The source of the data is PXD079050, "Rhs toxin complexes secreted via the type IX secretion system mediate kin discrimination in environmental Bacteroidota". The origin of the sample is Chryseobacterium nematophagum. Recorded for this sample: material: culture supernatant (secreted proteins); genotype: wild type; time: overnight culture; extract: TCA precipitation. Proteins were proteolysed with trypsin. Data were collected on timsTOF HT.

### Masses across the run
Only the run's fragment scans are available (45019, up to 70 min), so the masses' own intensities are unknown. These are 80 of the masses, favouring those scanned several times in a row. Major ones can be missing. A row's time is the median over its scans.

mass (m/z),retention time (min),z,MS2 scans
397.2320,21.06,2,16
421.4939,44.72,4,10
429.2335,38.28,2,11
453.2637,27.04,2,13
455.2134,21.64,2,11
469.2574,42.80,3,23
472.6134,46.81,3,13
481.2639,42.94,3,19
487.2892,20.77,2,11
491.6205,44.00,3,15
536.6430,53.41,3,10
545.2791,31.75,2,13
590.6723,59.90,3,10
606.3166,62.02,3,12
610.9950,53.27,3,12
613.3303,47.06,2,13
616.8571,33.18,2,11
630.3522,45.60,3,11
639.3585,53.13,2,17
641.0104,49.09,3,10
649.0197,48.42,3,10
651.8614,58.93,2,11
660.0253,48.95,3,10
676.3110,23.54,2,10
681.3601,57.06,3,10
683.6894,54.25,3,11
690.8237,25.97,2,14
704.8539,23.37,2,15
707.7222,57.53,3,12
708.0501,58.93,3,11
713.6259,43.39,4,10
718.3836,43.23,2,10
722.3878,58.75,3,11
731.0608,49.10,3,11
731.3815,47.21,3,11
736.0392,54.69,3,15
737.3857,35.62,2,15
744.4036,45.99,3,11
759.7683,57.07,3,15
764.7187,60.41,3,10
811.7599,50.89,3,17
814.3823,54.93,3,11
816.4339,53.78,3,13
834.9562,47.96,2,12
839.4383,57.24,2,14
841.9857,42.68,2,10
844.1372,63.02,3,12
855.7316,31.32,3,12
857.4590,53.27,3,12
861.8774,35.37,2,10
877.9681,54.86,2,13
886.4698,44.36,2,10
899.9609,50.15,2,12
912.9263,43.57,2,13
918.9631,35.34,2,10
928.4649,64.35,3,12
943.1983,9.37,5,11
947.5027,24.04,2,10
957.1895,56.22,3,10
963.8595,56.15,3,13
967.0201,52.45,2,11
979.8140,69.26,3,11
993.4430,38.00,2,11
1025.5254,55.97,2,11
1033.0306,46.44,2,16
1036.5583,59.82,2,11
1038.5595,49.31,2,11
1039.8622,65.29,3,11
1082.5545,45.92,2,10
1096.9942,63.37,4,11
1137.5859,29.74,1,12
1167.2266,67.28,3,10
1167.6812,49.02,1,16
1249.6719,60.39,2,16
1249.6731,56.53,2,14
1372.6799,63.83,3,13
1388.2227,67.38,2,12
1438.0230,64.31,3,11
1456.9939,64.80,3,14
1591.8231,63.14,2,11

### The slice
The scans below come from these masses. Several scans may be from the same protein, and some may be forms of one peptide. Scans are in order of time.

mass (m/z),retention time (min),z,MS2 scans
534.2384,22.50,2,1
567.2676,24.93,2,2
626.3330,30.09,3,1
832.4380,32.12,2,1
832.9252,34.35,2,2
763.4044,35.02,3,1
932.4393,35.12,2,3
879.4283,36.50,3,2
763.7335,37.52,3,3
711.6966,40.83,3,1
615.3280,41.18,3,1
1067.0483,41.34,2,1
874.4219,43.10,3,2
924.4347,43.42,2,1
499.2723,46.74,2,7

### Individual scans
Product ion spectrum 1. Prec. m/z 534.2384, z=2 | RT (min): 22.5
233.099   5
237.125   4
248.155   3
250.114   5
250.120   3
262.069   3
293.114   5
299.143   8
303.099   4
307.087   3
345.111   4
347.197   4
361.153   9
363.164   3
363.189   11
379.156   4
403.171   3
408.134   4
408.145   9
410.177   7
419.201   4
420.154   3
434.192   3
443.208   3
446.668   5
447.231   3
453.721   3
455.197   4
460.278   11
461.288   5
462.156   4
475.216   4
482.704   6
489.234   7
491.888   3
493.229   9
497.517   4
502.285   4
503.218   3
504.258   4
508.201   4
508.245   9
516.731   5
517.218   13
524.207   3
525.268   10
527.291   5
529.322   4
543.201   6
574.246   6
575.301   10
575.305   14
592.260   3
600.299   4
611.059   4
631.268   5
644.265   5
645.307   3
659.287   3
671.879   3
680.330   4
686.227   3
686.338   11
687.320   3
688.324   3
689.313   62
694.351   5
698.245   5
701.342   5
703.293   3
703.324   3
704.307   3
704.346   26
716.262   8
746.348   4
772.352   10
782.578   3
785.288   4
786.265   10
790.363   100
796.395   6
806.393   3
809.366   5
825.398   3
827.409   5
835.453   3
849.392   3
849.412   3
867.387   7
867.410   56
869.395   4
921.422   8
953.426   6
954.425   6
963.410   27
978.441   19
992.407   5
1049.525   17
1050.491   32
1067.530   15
Potential peptides:
#1 NYTYYDTK - 90%
From: RHS repeat-associated core domain-containing protein (D1632_15395, A0A3M7L9P9)
Fragment ions:
363.189 y3+
689.313 y5+
790.363 y6+
953.426 y7+
379.156 b3+
508.245 y4-H2O+
772.352 y6-H2O+
361.153 b3-H2O+
524.207 b4-H2O+
250.120 a2+
954.425 y7+ 13C

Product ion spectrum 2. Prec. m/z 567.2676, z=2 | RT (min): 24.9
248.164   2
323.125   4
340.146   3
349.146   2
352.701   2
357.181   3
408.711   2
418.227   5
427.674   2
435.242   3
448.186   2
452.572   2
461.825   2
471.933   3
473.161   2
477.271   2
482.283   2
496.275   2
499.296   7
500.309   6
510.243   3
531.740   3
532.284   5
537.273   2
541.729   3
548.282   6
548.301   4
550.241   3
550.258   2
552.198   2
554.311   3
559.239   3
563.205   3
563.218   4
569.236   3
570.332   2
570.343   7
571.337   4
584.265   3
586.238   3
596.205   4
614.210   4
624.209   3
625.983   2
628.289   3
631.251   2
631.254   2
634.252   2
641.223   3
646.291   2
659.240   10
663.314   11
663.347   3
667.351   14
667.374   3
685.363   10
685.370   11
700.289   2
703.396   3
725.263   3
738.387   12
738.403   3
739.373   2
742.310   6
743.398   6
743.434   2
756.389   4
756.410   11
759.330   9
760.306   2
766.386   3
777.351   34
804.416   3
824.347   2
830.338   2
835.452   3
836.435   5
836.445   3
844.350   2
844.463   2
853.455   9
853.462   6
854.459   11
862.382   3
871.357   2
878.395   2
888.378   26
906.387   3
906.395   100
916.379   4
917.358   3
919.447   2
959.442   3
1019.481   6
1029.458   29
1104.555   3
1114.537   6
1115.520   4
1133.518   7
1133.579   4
Potential peptides:
#1 NIENDNWTK - 98%
From: RHS repeat-associated core domain-containing protein (D1632_15395, A0A3M7L9P9)
Fragment ions:
248.164 y2+
548.282 y4+
663.314 y5+
777.351 y6+
906.395 y7+
1019.481 y8+
510.243 y8++
357.181 b3+
700.289 b6+
646.291 y5-NH3+
888.378 y7-H2O+
340.146 b3-NH3+
1133.518 precursor+
473.161 int(ENDN)

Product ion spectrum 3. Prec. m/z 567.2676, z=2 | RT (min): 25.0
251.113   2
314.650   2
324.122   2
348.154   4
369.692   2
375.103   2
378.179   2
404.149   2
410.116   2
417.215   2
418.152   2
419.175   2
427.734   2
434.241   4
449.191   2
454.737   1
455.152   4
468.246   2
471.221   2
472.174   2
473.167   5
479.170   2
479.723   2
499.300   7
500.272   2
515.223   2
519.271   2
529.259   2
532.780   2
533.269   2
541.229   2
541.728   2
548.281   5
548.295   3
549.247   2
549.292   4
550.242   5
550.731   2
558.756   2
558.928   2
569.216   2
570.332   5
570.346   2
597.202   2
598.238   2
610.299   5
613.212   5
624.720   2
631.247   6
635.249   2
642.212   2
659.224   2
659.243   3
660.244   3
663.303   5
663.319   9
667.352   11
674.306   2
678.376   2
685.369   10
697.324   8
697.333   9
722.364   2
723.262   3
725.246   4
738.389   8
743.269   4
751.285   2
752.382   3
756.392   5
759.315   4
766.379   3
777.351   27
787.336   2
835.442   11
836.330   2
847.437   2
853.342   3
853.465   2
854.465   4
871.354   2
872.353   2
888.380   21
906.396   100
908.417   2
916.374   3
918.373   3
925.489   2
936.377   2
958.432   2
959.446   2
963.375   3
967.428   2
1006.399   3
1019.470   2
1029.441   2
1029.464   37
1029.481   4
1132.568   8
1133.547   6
The same precursor as scan 2 and at about the same time. The peaks in common include scan 2's y4+, y5+, y6+, y7+ and y8+.
Potential peptides:
#1 NIENDNWTK - 99%
From: RHS repeat-associated core domain-containing protein (D1632_15395, A0A3M7L9P9)
Fragment ions:
434.241 y3+
548.281 y4+
663.303 y5+
777.351 y6+
906.396 y7+
1019.470 y8+
471.221 b4+
417.215 y3-NH3+
888.380 y7-H2O+
569.216 b5-NH3+
558.756 precursor-NH3++

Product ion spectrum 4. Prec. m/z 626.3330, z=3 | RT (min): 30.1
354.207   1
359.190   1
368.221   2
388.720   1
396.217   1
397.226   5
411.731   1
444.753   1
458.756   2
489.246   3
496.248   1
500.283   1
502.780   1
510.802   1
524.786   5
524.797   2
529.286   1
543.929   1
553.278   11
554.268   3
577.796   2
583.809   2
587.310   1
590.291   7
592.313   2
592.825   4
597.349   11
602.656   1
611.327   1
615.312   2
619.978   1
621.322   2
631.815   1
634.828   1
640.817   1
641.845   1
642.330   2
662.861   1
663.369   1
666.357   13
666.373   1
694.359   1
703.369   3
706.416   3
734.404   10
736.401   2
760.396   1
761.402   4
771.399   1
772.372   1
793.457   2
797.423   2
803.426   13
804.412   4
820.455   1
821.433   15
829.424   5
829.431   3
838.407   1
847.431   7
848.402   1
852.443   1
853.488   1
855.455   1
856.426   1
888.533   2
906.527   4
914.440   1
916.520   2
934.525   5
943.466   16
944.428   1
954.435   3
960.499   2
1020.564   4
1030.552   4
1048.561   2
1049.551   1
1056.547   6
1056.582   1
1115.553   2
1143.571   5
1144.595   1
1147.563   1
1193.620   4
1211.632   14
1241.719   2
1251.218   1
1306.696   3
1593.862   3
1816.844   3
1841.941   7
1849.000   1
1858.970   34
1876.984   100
Potential peptides:
#1 GRVIGNHSINYLGGYTR - 99%
From: RHS repeat-associated core domain-containing protein (D1632_15395, A0A3M7L9P9)
Fragment ions:
496.248 y4+
553.278 y5+
666.357 y6+
829.424 y7+
943.466 y8+
1056.547 y9+
1143.571 y10+
640.817 y11++
597.349 b6+
734.404 b7+
821.433 b8+
934.525 b9+
1048.561 b10+
524.786 b10++
1211.632 b11+
662.861 b12++
631.815 y11-H2O++
359.190 b7-NH3++
803.426 b8-H2O+
804.412 b8-NH3+
916.520 b9-H2O+
458.756 b9-H2O++
1030.552 b10-H2O+
1193.620 b11-H2O+
1306.696 b12-H2O+
706.416 a7+
906.527 a9+
1020.564 a10+
1876.984 precursor+
663.369 b12++ 13C

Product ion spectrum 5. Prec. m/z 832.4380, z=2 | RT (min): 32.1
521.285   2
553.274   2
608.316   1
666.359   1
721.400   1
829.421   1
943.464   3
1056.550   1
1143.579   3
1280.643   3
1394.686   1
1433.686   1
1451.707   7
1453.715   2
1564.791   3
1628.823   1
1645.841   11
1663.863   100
Compared with scan 4, this peptide measures about 213.12 Da lighter. The peaks in common include that scan's y5+, y6+, y7+, y8+, y9+ and y10+. Shifted by that mass: that scan's b7+ to 521.285 (b5+ here), b8+ to 608.316 (b6+ here), b9+ to 721.400 (b7+ here).
Potential peptides:
#1 VIGNHSINYLGGYTR - 99%
From: RHS repeat-associated core domain-containing protein (D1632_15395, A0A3M7L9P9)
Fragment ions:
553.274 y5+
666.359 y6+
829.421 y7+
943.464 y8+
1056.550 y9+
1143.579 y10+
1280.643 y11+
1394.686 y12+
1451.707 y13+
1564.791 y14+
521.285 b5+
608.316 b6+
721.400 b7+
1433.686 y13-H2O+
1663.863 precursor+

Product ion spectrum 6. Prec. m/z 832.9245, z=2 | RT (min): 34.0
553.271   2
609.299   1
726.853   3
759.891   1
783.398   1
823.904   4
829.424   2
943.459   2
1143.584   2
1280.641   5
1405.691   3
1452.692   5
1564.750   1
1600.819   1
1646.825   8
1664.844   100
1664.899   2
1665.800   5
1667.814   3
Against scan 5, this peptide measures about 0.97 Da heavier. Recurring here: that scan's y5+, y7+, y8+, y10+ and y11+. Shifted by that mass: that scan's b6+ to 609.299, y13+ to 1452.692.
Potential peptides:
#1 VIGN[Deamidated]HSINYLGGYTR - 98%
From: RHS repeat-associated core domain-containing protein (D1632_15395, A0A3M7L9P9)
Fragment ions:
553.271 y5+
829.424 y7+
943.459 y8+
1143.584 y10+
1280.641 y11+
1452.692 y13+
726.853 y13++
783.398 y14++
609.299 b6+
823.904 precursor-H2O++
1664.844 precursor+

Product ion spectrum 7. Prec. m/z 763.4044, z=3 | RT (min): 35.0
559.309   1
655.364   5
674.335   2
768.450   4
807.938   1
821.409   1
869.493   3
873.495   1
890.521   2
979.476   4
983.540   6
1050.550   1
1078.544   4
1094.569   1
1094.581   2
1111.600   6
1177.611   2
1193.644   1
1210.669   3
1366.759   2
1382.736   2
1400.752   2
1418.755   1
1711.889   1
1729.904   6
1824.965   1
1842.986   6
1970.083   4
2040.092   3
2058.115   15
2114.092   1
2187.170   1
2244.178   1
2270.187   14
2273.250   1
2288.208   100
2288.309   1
Potential peptides:
#1 TESKLDFTGVVQNTITNHKR - 99%
From: RHS repeat-associated core domain-containing protein (D1632_15395, A0A3M7L9P9)
Fragment ions:
655.364 y5+
768.450 y6+
869.493 y7+
983.540 y8+
1111.600 y9+
1210.669 y10+
1366.759 y12+
807.938 y14++
1729.904 y15+
1842.986 y16+
2058.115 y18+
2187.170 y19+
559.309 b5+
674.335 b6+
821.409 b7+
979.476 b9+
1078.544 b10+
1177.611 b11+
2114.092 b19+
1094.569 y9-NH3+
1193.644 y10-NH3+
1711.889 y15-H2O+
1824.965 y16-H2O+
2040.092 y18-H2O+
1050.550 a10+
2288.208 precursor+

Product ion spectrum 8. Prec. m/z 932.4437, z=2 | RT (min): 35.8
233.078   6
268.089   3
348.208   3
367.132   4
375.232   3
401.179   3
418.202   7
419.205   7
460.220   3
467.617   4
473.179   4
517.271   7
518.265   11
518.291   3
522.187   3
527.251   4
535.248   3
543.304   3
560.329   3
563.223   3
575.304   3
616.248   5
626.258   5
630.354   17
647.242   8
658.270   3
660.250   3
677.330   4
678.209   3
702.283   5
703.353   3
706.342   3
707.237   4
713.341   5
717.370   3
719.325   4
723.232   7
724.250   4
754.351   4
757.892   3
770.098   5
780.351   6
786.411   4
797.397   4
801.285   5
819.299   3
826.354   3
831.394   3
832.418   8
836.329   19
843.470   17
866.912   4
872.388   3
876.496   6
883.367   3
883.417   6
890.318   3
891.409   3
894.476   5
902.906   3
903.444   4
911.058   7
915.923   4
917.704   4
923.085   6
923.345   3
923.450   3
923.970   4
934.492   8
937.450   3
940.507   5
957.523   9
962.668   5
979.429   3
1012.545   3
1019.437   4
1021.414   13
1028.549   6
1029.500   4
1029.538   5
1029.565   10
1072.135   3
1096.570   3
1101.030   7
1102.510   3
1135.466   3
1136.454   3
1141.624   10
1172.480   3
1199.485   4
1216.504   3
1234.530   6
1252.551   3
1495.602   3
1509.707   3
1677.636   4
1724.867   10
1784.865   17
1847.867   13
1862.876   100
Potential peptides:
#1 SDMQNM[Oxidation]IANNVIVENR - 60%
#2 SDM[Oxidation]QNMIANNVIVENR - 35%
From: RHS repeat-associated core domain-containing protein (D1632_15395, A0A3M7L9P9)
Fragment ions, taking the likeliest candidate:
418.202 y3+
517.271 y4+
630.354 y5+
843.470 y7+
957.523 y8+
1028.549 y9+
1141.624 y10+
831.394 y14++
723.232 b6+
836.329 b7+
1021.414 b9+
1135.466 b10+
1234.530 b11+
401.179 y3-NH3+
819.299 b7-NH3+
1216.504 b11-H2O+
923.450 precursor-H2O++

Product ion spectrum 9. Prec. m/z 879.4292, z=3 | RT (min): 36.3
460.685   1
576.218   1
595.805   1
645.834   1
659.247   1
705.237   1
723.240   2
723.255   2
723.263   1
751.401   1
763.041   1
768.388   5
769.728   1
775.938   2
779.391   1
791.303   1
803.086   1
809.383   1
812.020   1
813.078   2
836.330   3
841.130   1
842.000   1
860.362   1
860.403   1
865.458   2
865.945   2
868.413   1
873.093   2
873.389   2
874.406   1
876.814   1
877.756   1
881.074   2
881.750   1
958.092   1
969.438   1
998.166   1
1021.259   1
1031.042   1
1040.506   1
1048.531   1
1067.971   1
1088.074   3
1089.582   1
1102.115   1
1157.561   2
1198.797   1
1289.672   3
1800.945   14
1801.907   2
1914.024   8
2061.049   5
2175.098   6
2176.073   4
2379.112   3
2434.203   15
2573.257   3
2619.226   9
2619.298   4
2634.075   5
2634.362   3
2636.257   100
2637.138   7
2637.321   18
Potential peptides:
#1 SDMQNM[Oxidation]IANNVIVENRNPQGFTK - 90%
From: RHS repeat-associated core domain-containing protein (D1632_15395, A0A3M7L9P9)
Fragment ions:
595.805 y10++
1289.672 y11+
751.401 y13++
865.458 y15++
1800.945 y16+
1914.024 y17+
2061.049 y18+
1031.042 y18++
2175.098 y19+
1088.074 y19++
768.388 y20+++
2434.203 y21+
576.218 b5+
723.240 b6+
836.330 b7+
659.247 b6-CH4SO+
705.237 b6-H2O+
2636.257 precursor+

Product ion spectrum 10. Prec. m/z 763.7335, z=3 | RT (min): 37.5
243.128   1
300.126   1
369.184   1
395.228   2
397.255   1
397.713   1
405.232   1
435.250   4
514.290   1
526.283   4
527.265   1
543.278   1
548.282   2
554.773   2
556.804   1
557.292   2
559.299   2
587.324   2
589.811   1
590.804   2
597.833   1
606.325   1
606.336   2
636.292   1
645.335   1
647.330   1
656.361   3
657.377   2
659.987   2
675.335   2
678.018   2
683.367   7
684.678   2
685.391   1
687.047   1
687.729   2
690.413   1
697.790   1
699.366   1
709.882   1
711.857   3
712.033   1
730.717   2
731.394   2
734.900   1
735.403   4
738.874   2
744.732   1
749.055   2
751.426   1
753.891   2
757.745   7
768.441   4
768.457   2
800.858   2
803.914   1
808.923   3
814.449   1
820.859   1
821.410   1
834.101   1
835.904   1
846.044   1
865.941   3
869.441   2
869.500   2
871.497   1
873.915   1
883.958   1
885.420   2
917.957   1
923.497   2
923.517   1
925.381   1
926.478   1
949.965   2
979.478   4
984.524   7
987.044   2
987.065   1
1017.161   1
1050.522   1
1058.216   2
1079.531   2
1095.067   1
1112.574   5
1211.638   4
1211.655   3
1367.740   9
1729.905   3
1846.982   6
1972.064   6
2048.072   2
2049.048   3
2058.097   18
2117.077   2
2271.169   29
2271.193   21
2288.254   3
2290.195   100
Compared with scan 7, the neutral mass is about 0.99 Da heavier. Recurring here: that scan's b5+, b7+, b9+, y6+ and y7+. Moved by the same mass: that scan's y8+ to 984.524, y9+ to 1112.574, y10+ to 1211.655, y12+ to 1367.740.
Potential peptides:
#1 TESKLDFTGVVQN[Deamidated]TITNHKR - 95%
From: RHS repeat-associated core domain-containing protein (D1632_15395, A0A3M7L9P9)
Fragment ions:
768.441 y6+
869.500 y7+
435.250 y7++
984.524 y8+
1112.574 y9+
556.804 y9++
1211.655 y10+
606.325 y10++
1367.740 y12+
734.900 y13++
865.941 y15++
1972.064 y17+
559.299 b5+
821.410 b7+
979.478 b9+
751.426 y6-NH3+
548.282 y9-NH3++
808.923 b15-H2O++

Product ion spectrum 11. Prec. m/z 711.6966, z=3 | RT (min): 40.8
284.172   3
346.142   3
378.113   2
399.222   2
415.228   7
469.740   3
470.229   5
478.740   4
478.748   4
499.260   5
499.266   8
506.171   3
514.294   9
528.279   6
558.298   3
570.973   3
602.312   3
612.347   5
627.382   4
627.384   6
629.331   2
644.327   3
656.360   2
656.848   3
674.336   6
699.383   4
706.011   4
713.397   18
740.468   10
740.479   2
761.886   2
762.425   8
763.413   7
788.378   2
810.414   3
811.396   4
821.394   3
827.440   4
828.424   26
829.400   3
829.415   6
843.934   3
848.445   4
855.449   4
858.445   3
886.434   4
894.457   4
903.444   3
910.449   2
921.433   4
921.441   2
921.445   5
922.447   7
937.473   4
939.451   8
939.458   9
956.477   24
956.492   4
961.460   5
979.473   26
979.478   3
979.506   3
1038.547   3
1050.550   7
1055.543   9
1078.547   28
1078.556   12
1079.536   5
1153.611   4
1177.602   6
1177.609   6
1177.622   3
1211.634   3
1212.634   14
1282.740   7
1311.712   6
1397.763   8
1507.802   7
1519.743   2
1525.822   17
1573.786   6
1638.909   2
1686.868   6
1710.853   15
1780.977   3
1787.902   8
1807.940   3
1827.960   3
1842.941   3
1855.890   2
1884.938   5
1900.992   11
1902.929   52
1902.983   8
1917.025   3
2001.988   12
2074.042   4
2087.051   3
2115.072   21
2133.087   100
Compared with scan 10, the neutral mass is about 156.11 Da lighter. Shared peaks include that scan's b7+ and b9+. Moved by the same mass, divided by the ion's charge: that scan's y7+ to 713.397 (y6+ here), y8+ to 828.424 (y7+ here), y9+ to 956.477 (y8+ here), y9++ to 478.740 (y8++ here), y10+ to 1055.543 (y9+ here).
Potential peptides:
#1 TESKLDFTGVVQN[Deamidated]TITNHK - 95%
From: RHS repeat-associated core domain-containing protein (D1632_15395, A0A3M7L9P9)
Fragment ions:
284.172 y2+
499.260 y4+
612.347 y5+
713.397 y6+
828.424 y7+
956.477 y8+
478.740 y8++
1055.543 y9+
528.279 y9++
1211.634 y11+
656.848 y12++
1902.983 y17+
674.336 b6+
821.394 b7+
922.447 b8+
979.473 b9+
1078.547 b10+
1177.609 b11+
810.414 y7-H2O+
811.396 y7-NH3+
939.451 y8-NH3+
469.740 y8-H2O++
470.229 y8-NH3++
961.460 b9-H2O+
644.327 b12-H2O++
894.457 a8+
1050.550 a10+
706.011 precursor-NH3+++
2133.087 precursor+

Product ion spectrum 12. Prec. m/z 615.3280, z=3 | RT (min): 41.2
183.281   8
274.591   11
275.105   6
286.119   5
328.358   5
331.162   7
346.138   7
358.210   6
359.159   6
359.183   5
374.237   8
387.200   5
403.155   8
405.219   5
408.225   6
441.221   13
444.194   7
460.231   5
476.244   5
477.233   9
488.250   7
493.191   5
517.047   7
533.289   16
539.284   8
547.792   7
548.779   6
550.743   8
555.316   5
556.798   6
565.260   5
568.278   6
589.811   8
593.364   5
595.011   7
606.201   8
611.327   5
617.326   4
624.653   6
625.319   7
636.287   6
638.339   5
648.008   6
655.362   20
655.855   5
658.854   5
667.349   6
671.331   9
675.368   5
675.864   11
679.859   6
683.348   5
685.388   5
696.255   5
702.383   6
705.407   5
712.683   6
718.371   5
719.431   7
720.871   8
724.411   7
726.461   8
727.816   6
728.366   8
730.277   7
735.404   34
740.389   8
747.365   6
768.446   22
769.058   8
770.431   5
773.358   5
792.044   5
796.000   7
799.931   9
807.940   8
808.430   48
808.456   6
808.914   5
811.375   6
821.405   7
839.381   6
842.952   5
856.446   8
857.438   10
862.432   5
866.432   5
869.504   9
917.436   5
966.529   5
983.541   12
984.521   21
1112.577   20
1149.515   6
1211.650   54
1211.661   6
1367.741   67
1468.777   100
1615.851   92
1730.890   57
Compared with scan 10, this peptide measures about 445.22 Da lighter. The peaks in common include that scan's y6+, y7+, y9+, y9++, y10+ and y12+.
Potential peptides:
#1 LDFTGVVQ[Deamidated]NTITNHKR - 65%
#2 LDFTGVVQN[Deamidated]TITNHKR - 30%
From: RHS repeat-associated core domain-containing protein (D1632_15395, A0A3M7L9P9)
Fragment ions, taking the likeliest candidate:
655.362 y5+
768.446 y6+
869.504 y7+
983.541 y8+
1112.577 y9+
556.798 y9++
1211.650 y10+
655.855 y11++
1367.741 y12+
1468.777 y13+
1615.851 y14+
808.430 y14++
1730.890 y15+
477.233 b4+
638.339 y5-NH3+
547.792 y9-H2O++
675.368 y12-H2O++
675.864 y12-NH3++
857.438 y15-NH3++

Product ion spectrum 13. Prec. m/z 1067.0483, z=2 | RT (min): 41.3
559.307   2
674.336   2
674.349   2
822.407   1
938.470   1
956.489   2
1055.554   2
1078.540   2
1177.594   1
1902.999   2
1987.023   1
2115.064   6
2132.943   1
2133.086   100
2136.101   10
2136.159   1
Potential peptides:
#1 TESKLDFTGVVQ[Deamidated]NTITNHK - 40%
#2 TESKLDFTGVVQNTITN[Deamidated]HK - 25%
#3 TESKLDFTGVVQN[Deamidated]TITNHK - 20%
From: RHS repeat-associated core domain-containing protein (D1632_15395, A0A3M7L9P9)
Fragment ions, taking the likeliest candidate:
956.489 y8+
1055.554 y9+
1902.999 y17+
559.307 b5+
674.336 b6+
1078.540 b10+
1177.594 b11+
938.470 y8-H2O+
2133.086 precursor+

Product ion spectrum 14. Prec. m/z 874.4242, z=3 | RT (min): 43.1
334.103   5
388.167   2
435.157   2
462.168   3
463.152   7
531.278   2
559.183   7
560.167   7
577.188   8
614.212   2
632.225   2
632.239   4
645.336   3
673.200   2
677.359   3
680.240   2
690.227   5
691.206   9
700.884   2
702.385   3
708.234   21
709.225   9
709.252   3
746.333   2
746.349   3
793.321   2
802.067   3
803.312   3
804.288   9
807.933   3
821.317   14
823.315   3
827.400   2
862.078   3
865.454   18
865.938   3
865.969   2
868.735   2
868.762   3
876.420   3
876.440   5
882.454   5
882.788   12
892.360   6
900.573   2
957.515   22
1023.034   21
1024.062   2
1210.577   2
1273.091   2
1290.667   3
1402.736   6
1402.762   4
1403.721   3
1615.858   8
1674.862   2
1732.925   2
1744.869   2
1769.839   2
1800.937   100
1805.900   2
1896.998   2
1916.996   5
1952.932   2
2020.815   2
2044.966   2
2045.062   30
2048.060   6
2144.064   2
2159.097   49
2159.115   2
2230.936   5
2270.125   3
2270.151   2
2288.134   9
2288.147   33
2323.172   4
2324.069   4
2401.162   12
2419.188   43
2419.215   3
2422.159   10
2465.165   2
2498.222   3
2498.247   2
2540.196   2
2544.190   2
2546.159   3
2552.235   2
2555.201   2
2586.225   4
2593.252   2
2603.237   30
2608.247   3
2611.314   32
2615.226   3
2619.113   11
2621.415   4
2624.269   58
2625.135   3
Against scan 9, the neutral mass is about 15.01 Da lighter. Shared peaks include that scan's y15++ and y16+. Moved by the same mass: scan 9's b6+ to 708.234, b7+ to 821.317, y21+ to 2419.188.
Potential peptides:
#1 SDMQ[Deamidated]NMIANNVIVENRNPQGFTK - 80%
#2 SDMQN[Deamidated]MIANNVIVENRNPQGFTK - 15%
From: RHS repeat-associated core domain-containing protein (D1632_15395, A0A3M7L9P9)
Fragment ions, taking the likeliest candidate:
677.359 y6+
531.278 y9++
645.336 y11++
1402.736 y12+
1615.858 y14+
865.454 y15++
1800.937 y16+
957.515 y17++
2045.062 y18+
1023.034 y18++
2159.097 y19+
2288.147 y20+
2419.188 y21+
463.152 b4+
577.188 b5+
708.234 b6+
821.317 b7+
892.360 b8+
1896.998 y17-NH3+
2270.125 y20-H2O+
2401.162 y21-H2O+
559.183 b5-H2O+
560.167 b5-NH3+
690.227 b6-H2O+
691.206 b6-NH3+
803.312 b7-H2O+
804.288 b7-NH3+
435.157 a4+
680.240 a6+
793.321 a7+

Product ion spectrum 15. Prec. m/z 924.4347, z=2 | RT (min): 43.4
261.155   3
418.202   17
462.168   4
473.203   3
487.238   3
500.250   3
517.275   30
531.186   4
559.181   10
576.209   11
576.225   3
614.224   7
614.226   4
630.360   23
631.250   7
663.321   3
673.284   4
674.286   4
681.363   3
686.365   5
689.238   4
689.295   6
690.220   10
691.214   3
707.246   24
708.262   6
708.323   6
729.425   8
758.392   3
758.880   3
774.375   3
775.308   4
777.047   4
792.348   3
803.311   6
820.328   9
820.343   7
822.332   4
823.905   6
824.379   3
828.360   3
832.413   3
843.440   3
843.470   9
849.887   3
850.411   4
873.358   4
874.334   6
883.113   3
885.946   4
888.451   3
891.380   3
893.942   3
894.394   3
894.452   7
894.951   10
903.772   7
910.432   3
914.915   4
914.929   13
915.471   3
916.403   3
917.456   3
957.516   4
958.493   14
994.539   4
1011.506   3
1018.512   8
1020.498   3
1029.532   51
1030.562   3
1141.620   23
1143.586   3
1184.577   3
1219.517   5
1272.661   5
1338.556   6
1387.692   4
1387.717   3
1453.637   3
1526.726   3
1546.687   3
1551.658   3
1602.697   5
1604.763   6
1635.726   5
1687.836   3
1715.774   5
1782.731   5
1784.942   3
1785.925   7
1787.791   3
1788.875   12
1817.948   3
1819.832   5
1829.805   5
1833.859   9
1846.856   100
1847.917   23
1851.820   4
Potential peptides:
#1 SDMQNMIANNVIVENR - 99%
From: RHS repeat-associated core domain-containing protein (D1632_15395, A0A3M7L9P9)
Fragment ions:
418.202 y3+
517.275 y4+
630.360 y5+
729.425 y6+
843.470 y7+
957.516 y8+
1141.620 y10+
1272.661 y11+
462.168 b4+
576.209 b5+
707.246 b6+
820.328 b7+
891.380 b8+
500.250 y4-NH3+
1011.506 y9-NH3+
559.181 b5-NH3+
689.238 b6-H2O+
690.220 b6-NH3+
803.311 b7-NH3+
873.358 b8-H2O+
874.334 b8-NH3+
487.238 int(QNMI)

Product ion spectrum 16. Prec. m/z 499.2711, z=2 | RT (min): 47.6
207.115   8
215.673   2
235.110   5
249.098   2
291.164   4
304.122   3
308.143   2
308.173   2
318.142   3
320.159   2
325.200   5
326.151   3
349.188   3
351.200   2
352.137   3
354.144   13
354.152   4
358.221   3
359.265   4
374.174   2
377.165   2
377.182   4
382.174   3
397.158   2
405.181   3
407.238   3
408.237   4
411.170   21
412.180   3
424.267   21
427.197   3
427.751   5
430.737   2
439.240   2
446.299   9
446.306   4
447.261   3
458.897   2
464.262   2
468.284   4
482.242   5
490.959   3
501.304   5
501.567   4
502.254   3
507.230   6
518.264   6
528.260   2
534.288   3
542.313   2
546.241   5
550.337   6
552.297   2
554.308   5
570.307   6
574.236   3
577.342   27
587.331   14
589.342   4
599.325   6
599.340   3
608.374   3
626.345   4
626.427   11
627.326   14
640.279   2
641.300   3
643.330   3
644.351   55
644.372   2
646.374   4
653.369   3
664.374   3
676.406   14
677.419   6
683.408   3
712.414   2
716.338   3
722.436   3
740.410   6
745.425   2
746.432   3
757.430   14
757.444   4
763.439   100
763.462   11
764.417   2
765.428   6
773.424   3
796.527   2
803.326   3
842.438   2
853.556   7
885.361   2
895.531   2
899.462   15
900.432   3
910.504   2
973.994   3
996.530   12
Potential peptides:
#1 SFSVMSLVK - 99%
From: RHS repeat-associated core domain-containing protein (D1632_15395, A0A3M7L9P9)
Fragment ions:
359.265 y3+
446.299 y4+
577.342 y5+
676.406 y6+
763.439 y7+
910.504 y8+
235.110 b2+
745.425 y7-H2O+
207.115 a2+
405.181 int(SVMS)

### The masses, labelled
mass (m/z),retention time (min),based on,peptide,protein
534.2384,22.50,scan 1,NYTYYDTK,RHS repeat-associated core domain-containing protein (A0A3M7L9P9)
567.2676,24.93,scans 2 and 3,NIENDNWTK,RHS repeat-associated core domain-containing protein (A0A3M7L9P9)
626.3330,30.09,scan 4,GRVIGNHSINYLGGYTR,RHS repeat-associated core domain-containing protein (A0A3M7L9P9)
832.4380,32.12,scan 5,VIGNHSINYLGGYTR,RHS repeat-associated core domain-containing protein (A0A3M7L9P9)
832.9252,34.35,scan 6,VIGN[Deamidated]HSINYLGGYTR,RHS repeat-associated core domain-containing protein (A0A3M7L9P9)
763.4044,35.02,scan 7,TESKLDFTGVVQNTITNHKR,RHS repeat-associated core domain-containing protein (A0A3M7L9P9)
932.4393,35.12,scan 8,SDMQNM[Oxidation]IANNVIVENR (site uncertain),RHS repeat-associated core domain-containing protein (A0A3M7L9P9)
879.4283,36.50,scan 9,SDMQNM[Oxidation]IANNVIVENRNPQGFTK,RHS repeat-associated core domain-containing protein (A0A3M7L9P9)
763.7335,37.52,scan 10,TESKLDFTGVVQN[Deamidated]TITNHKR,RHS repeat-associated core domain-containing protein (A0A3M7L9P9)
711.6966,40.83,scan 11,TESKLDFTGVVQN[Deamidated]TITNHK,RHS repeat-associated core domain-containing protein (A0A3M7L9P9)
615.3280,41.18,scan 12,LDFTGVVQ[Deamidated]NTITNHKR (site uncertain),RHS repeat-associated core domain-containing protein (A0A3M7L9P9)
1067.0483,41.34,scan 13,TESKLDFTGVVQ[Deamidated]NTITNHK (site uncertain),RHS repeat-associated core domain-containing protein (A0A3M7L9P9)
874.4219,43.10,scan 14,SDMQ[Deamidated]NMIANNVIVENRNPQGFTK (site uncertain),RHS repeat-associated core domain-containing protein (A0A3M7L9P9)
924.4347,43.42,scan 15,SDMQNMIANNVIVENR,RHS repeat-associated core domain-containing protein (A0A3M7L9P9)
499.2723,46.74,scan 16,SFSVMSLVK,RHS repeat-associated core domain-containing protein (A0A3M7L9P9)

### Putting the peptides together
- Scans 1, 2, 3, 4, 5, 6, 7, 8, 9, 10, 11, 12, 13, 14, 15 and 16: 10 peptides of RHS repeat-associated core domain-containing protein (D1632_15395, A0A3M7L9P9). These scans cover residues 331-353 and 413-475 of its 1097 residues.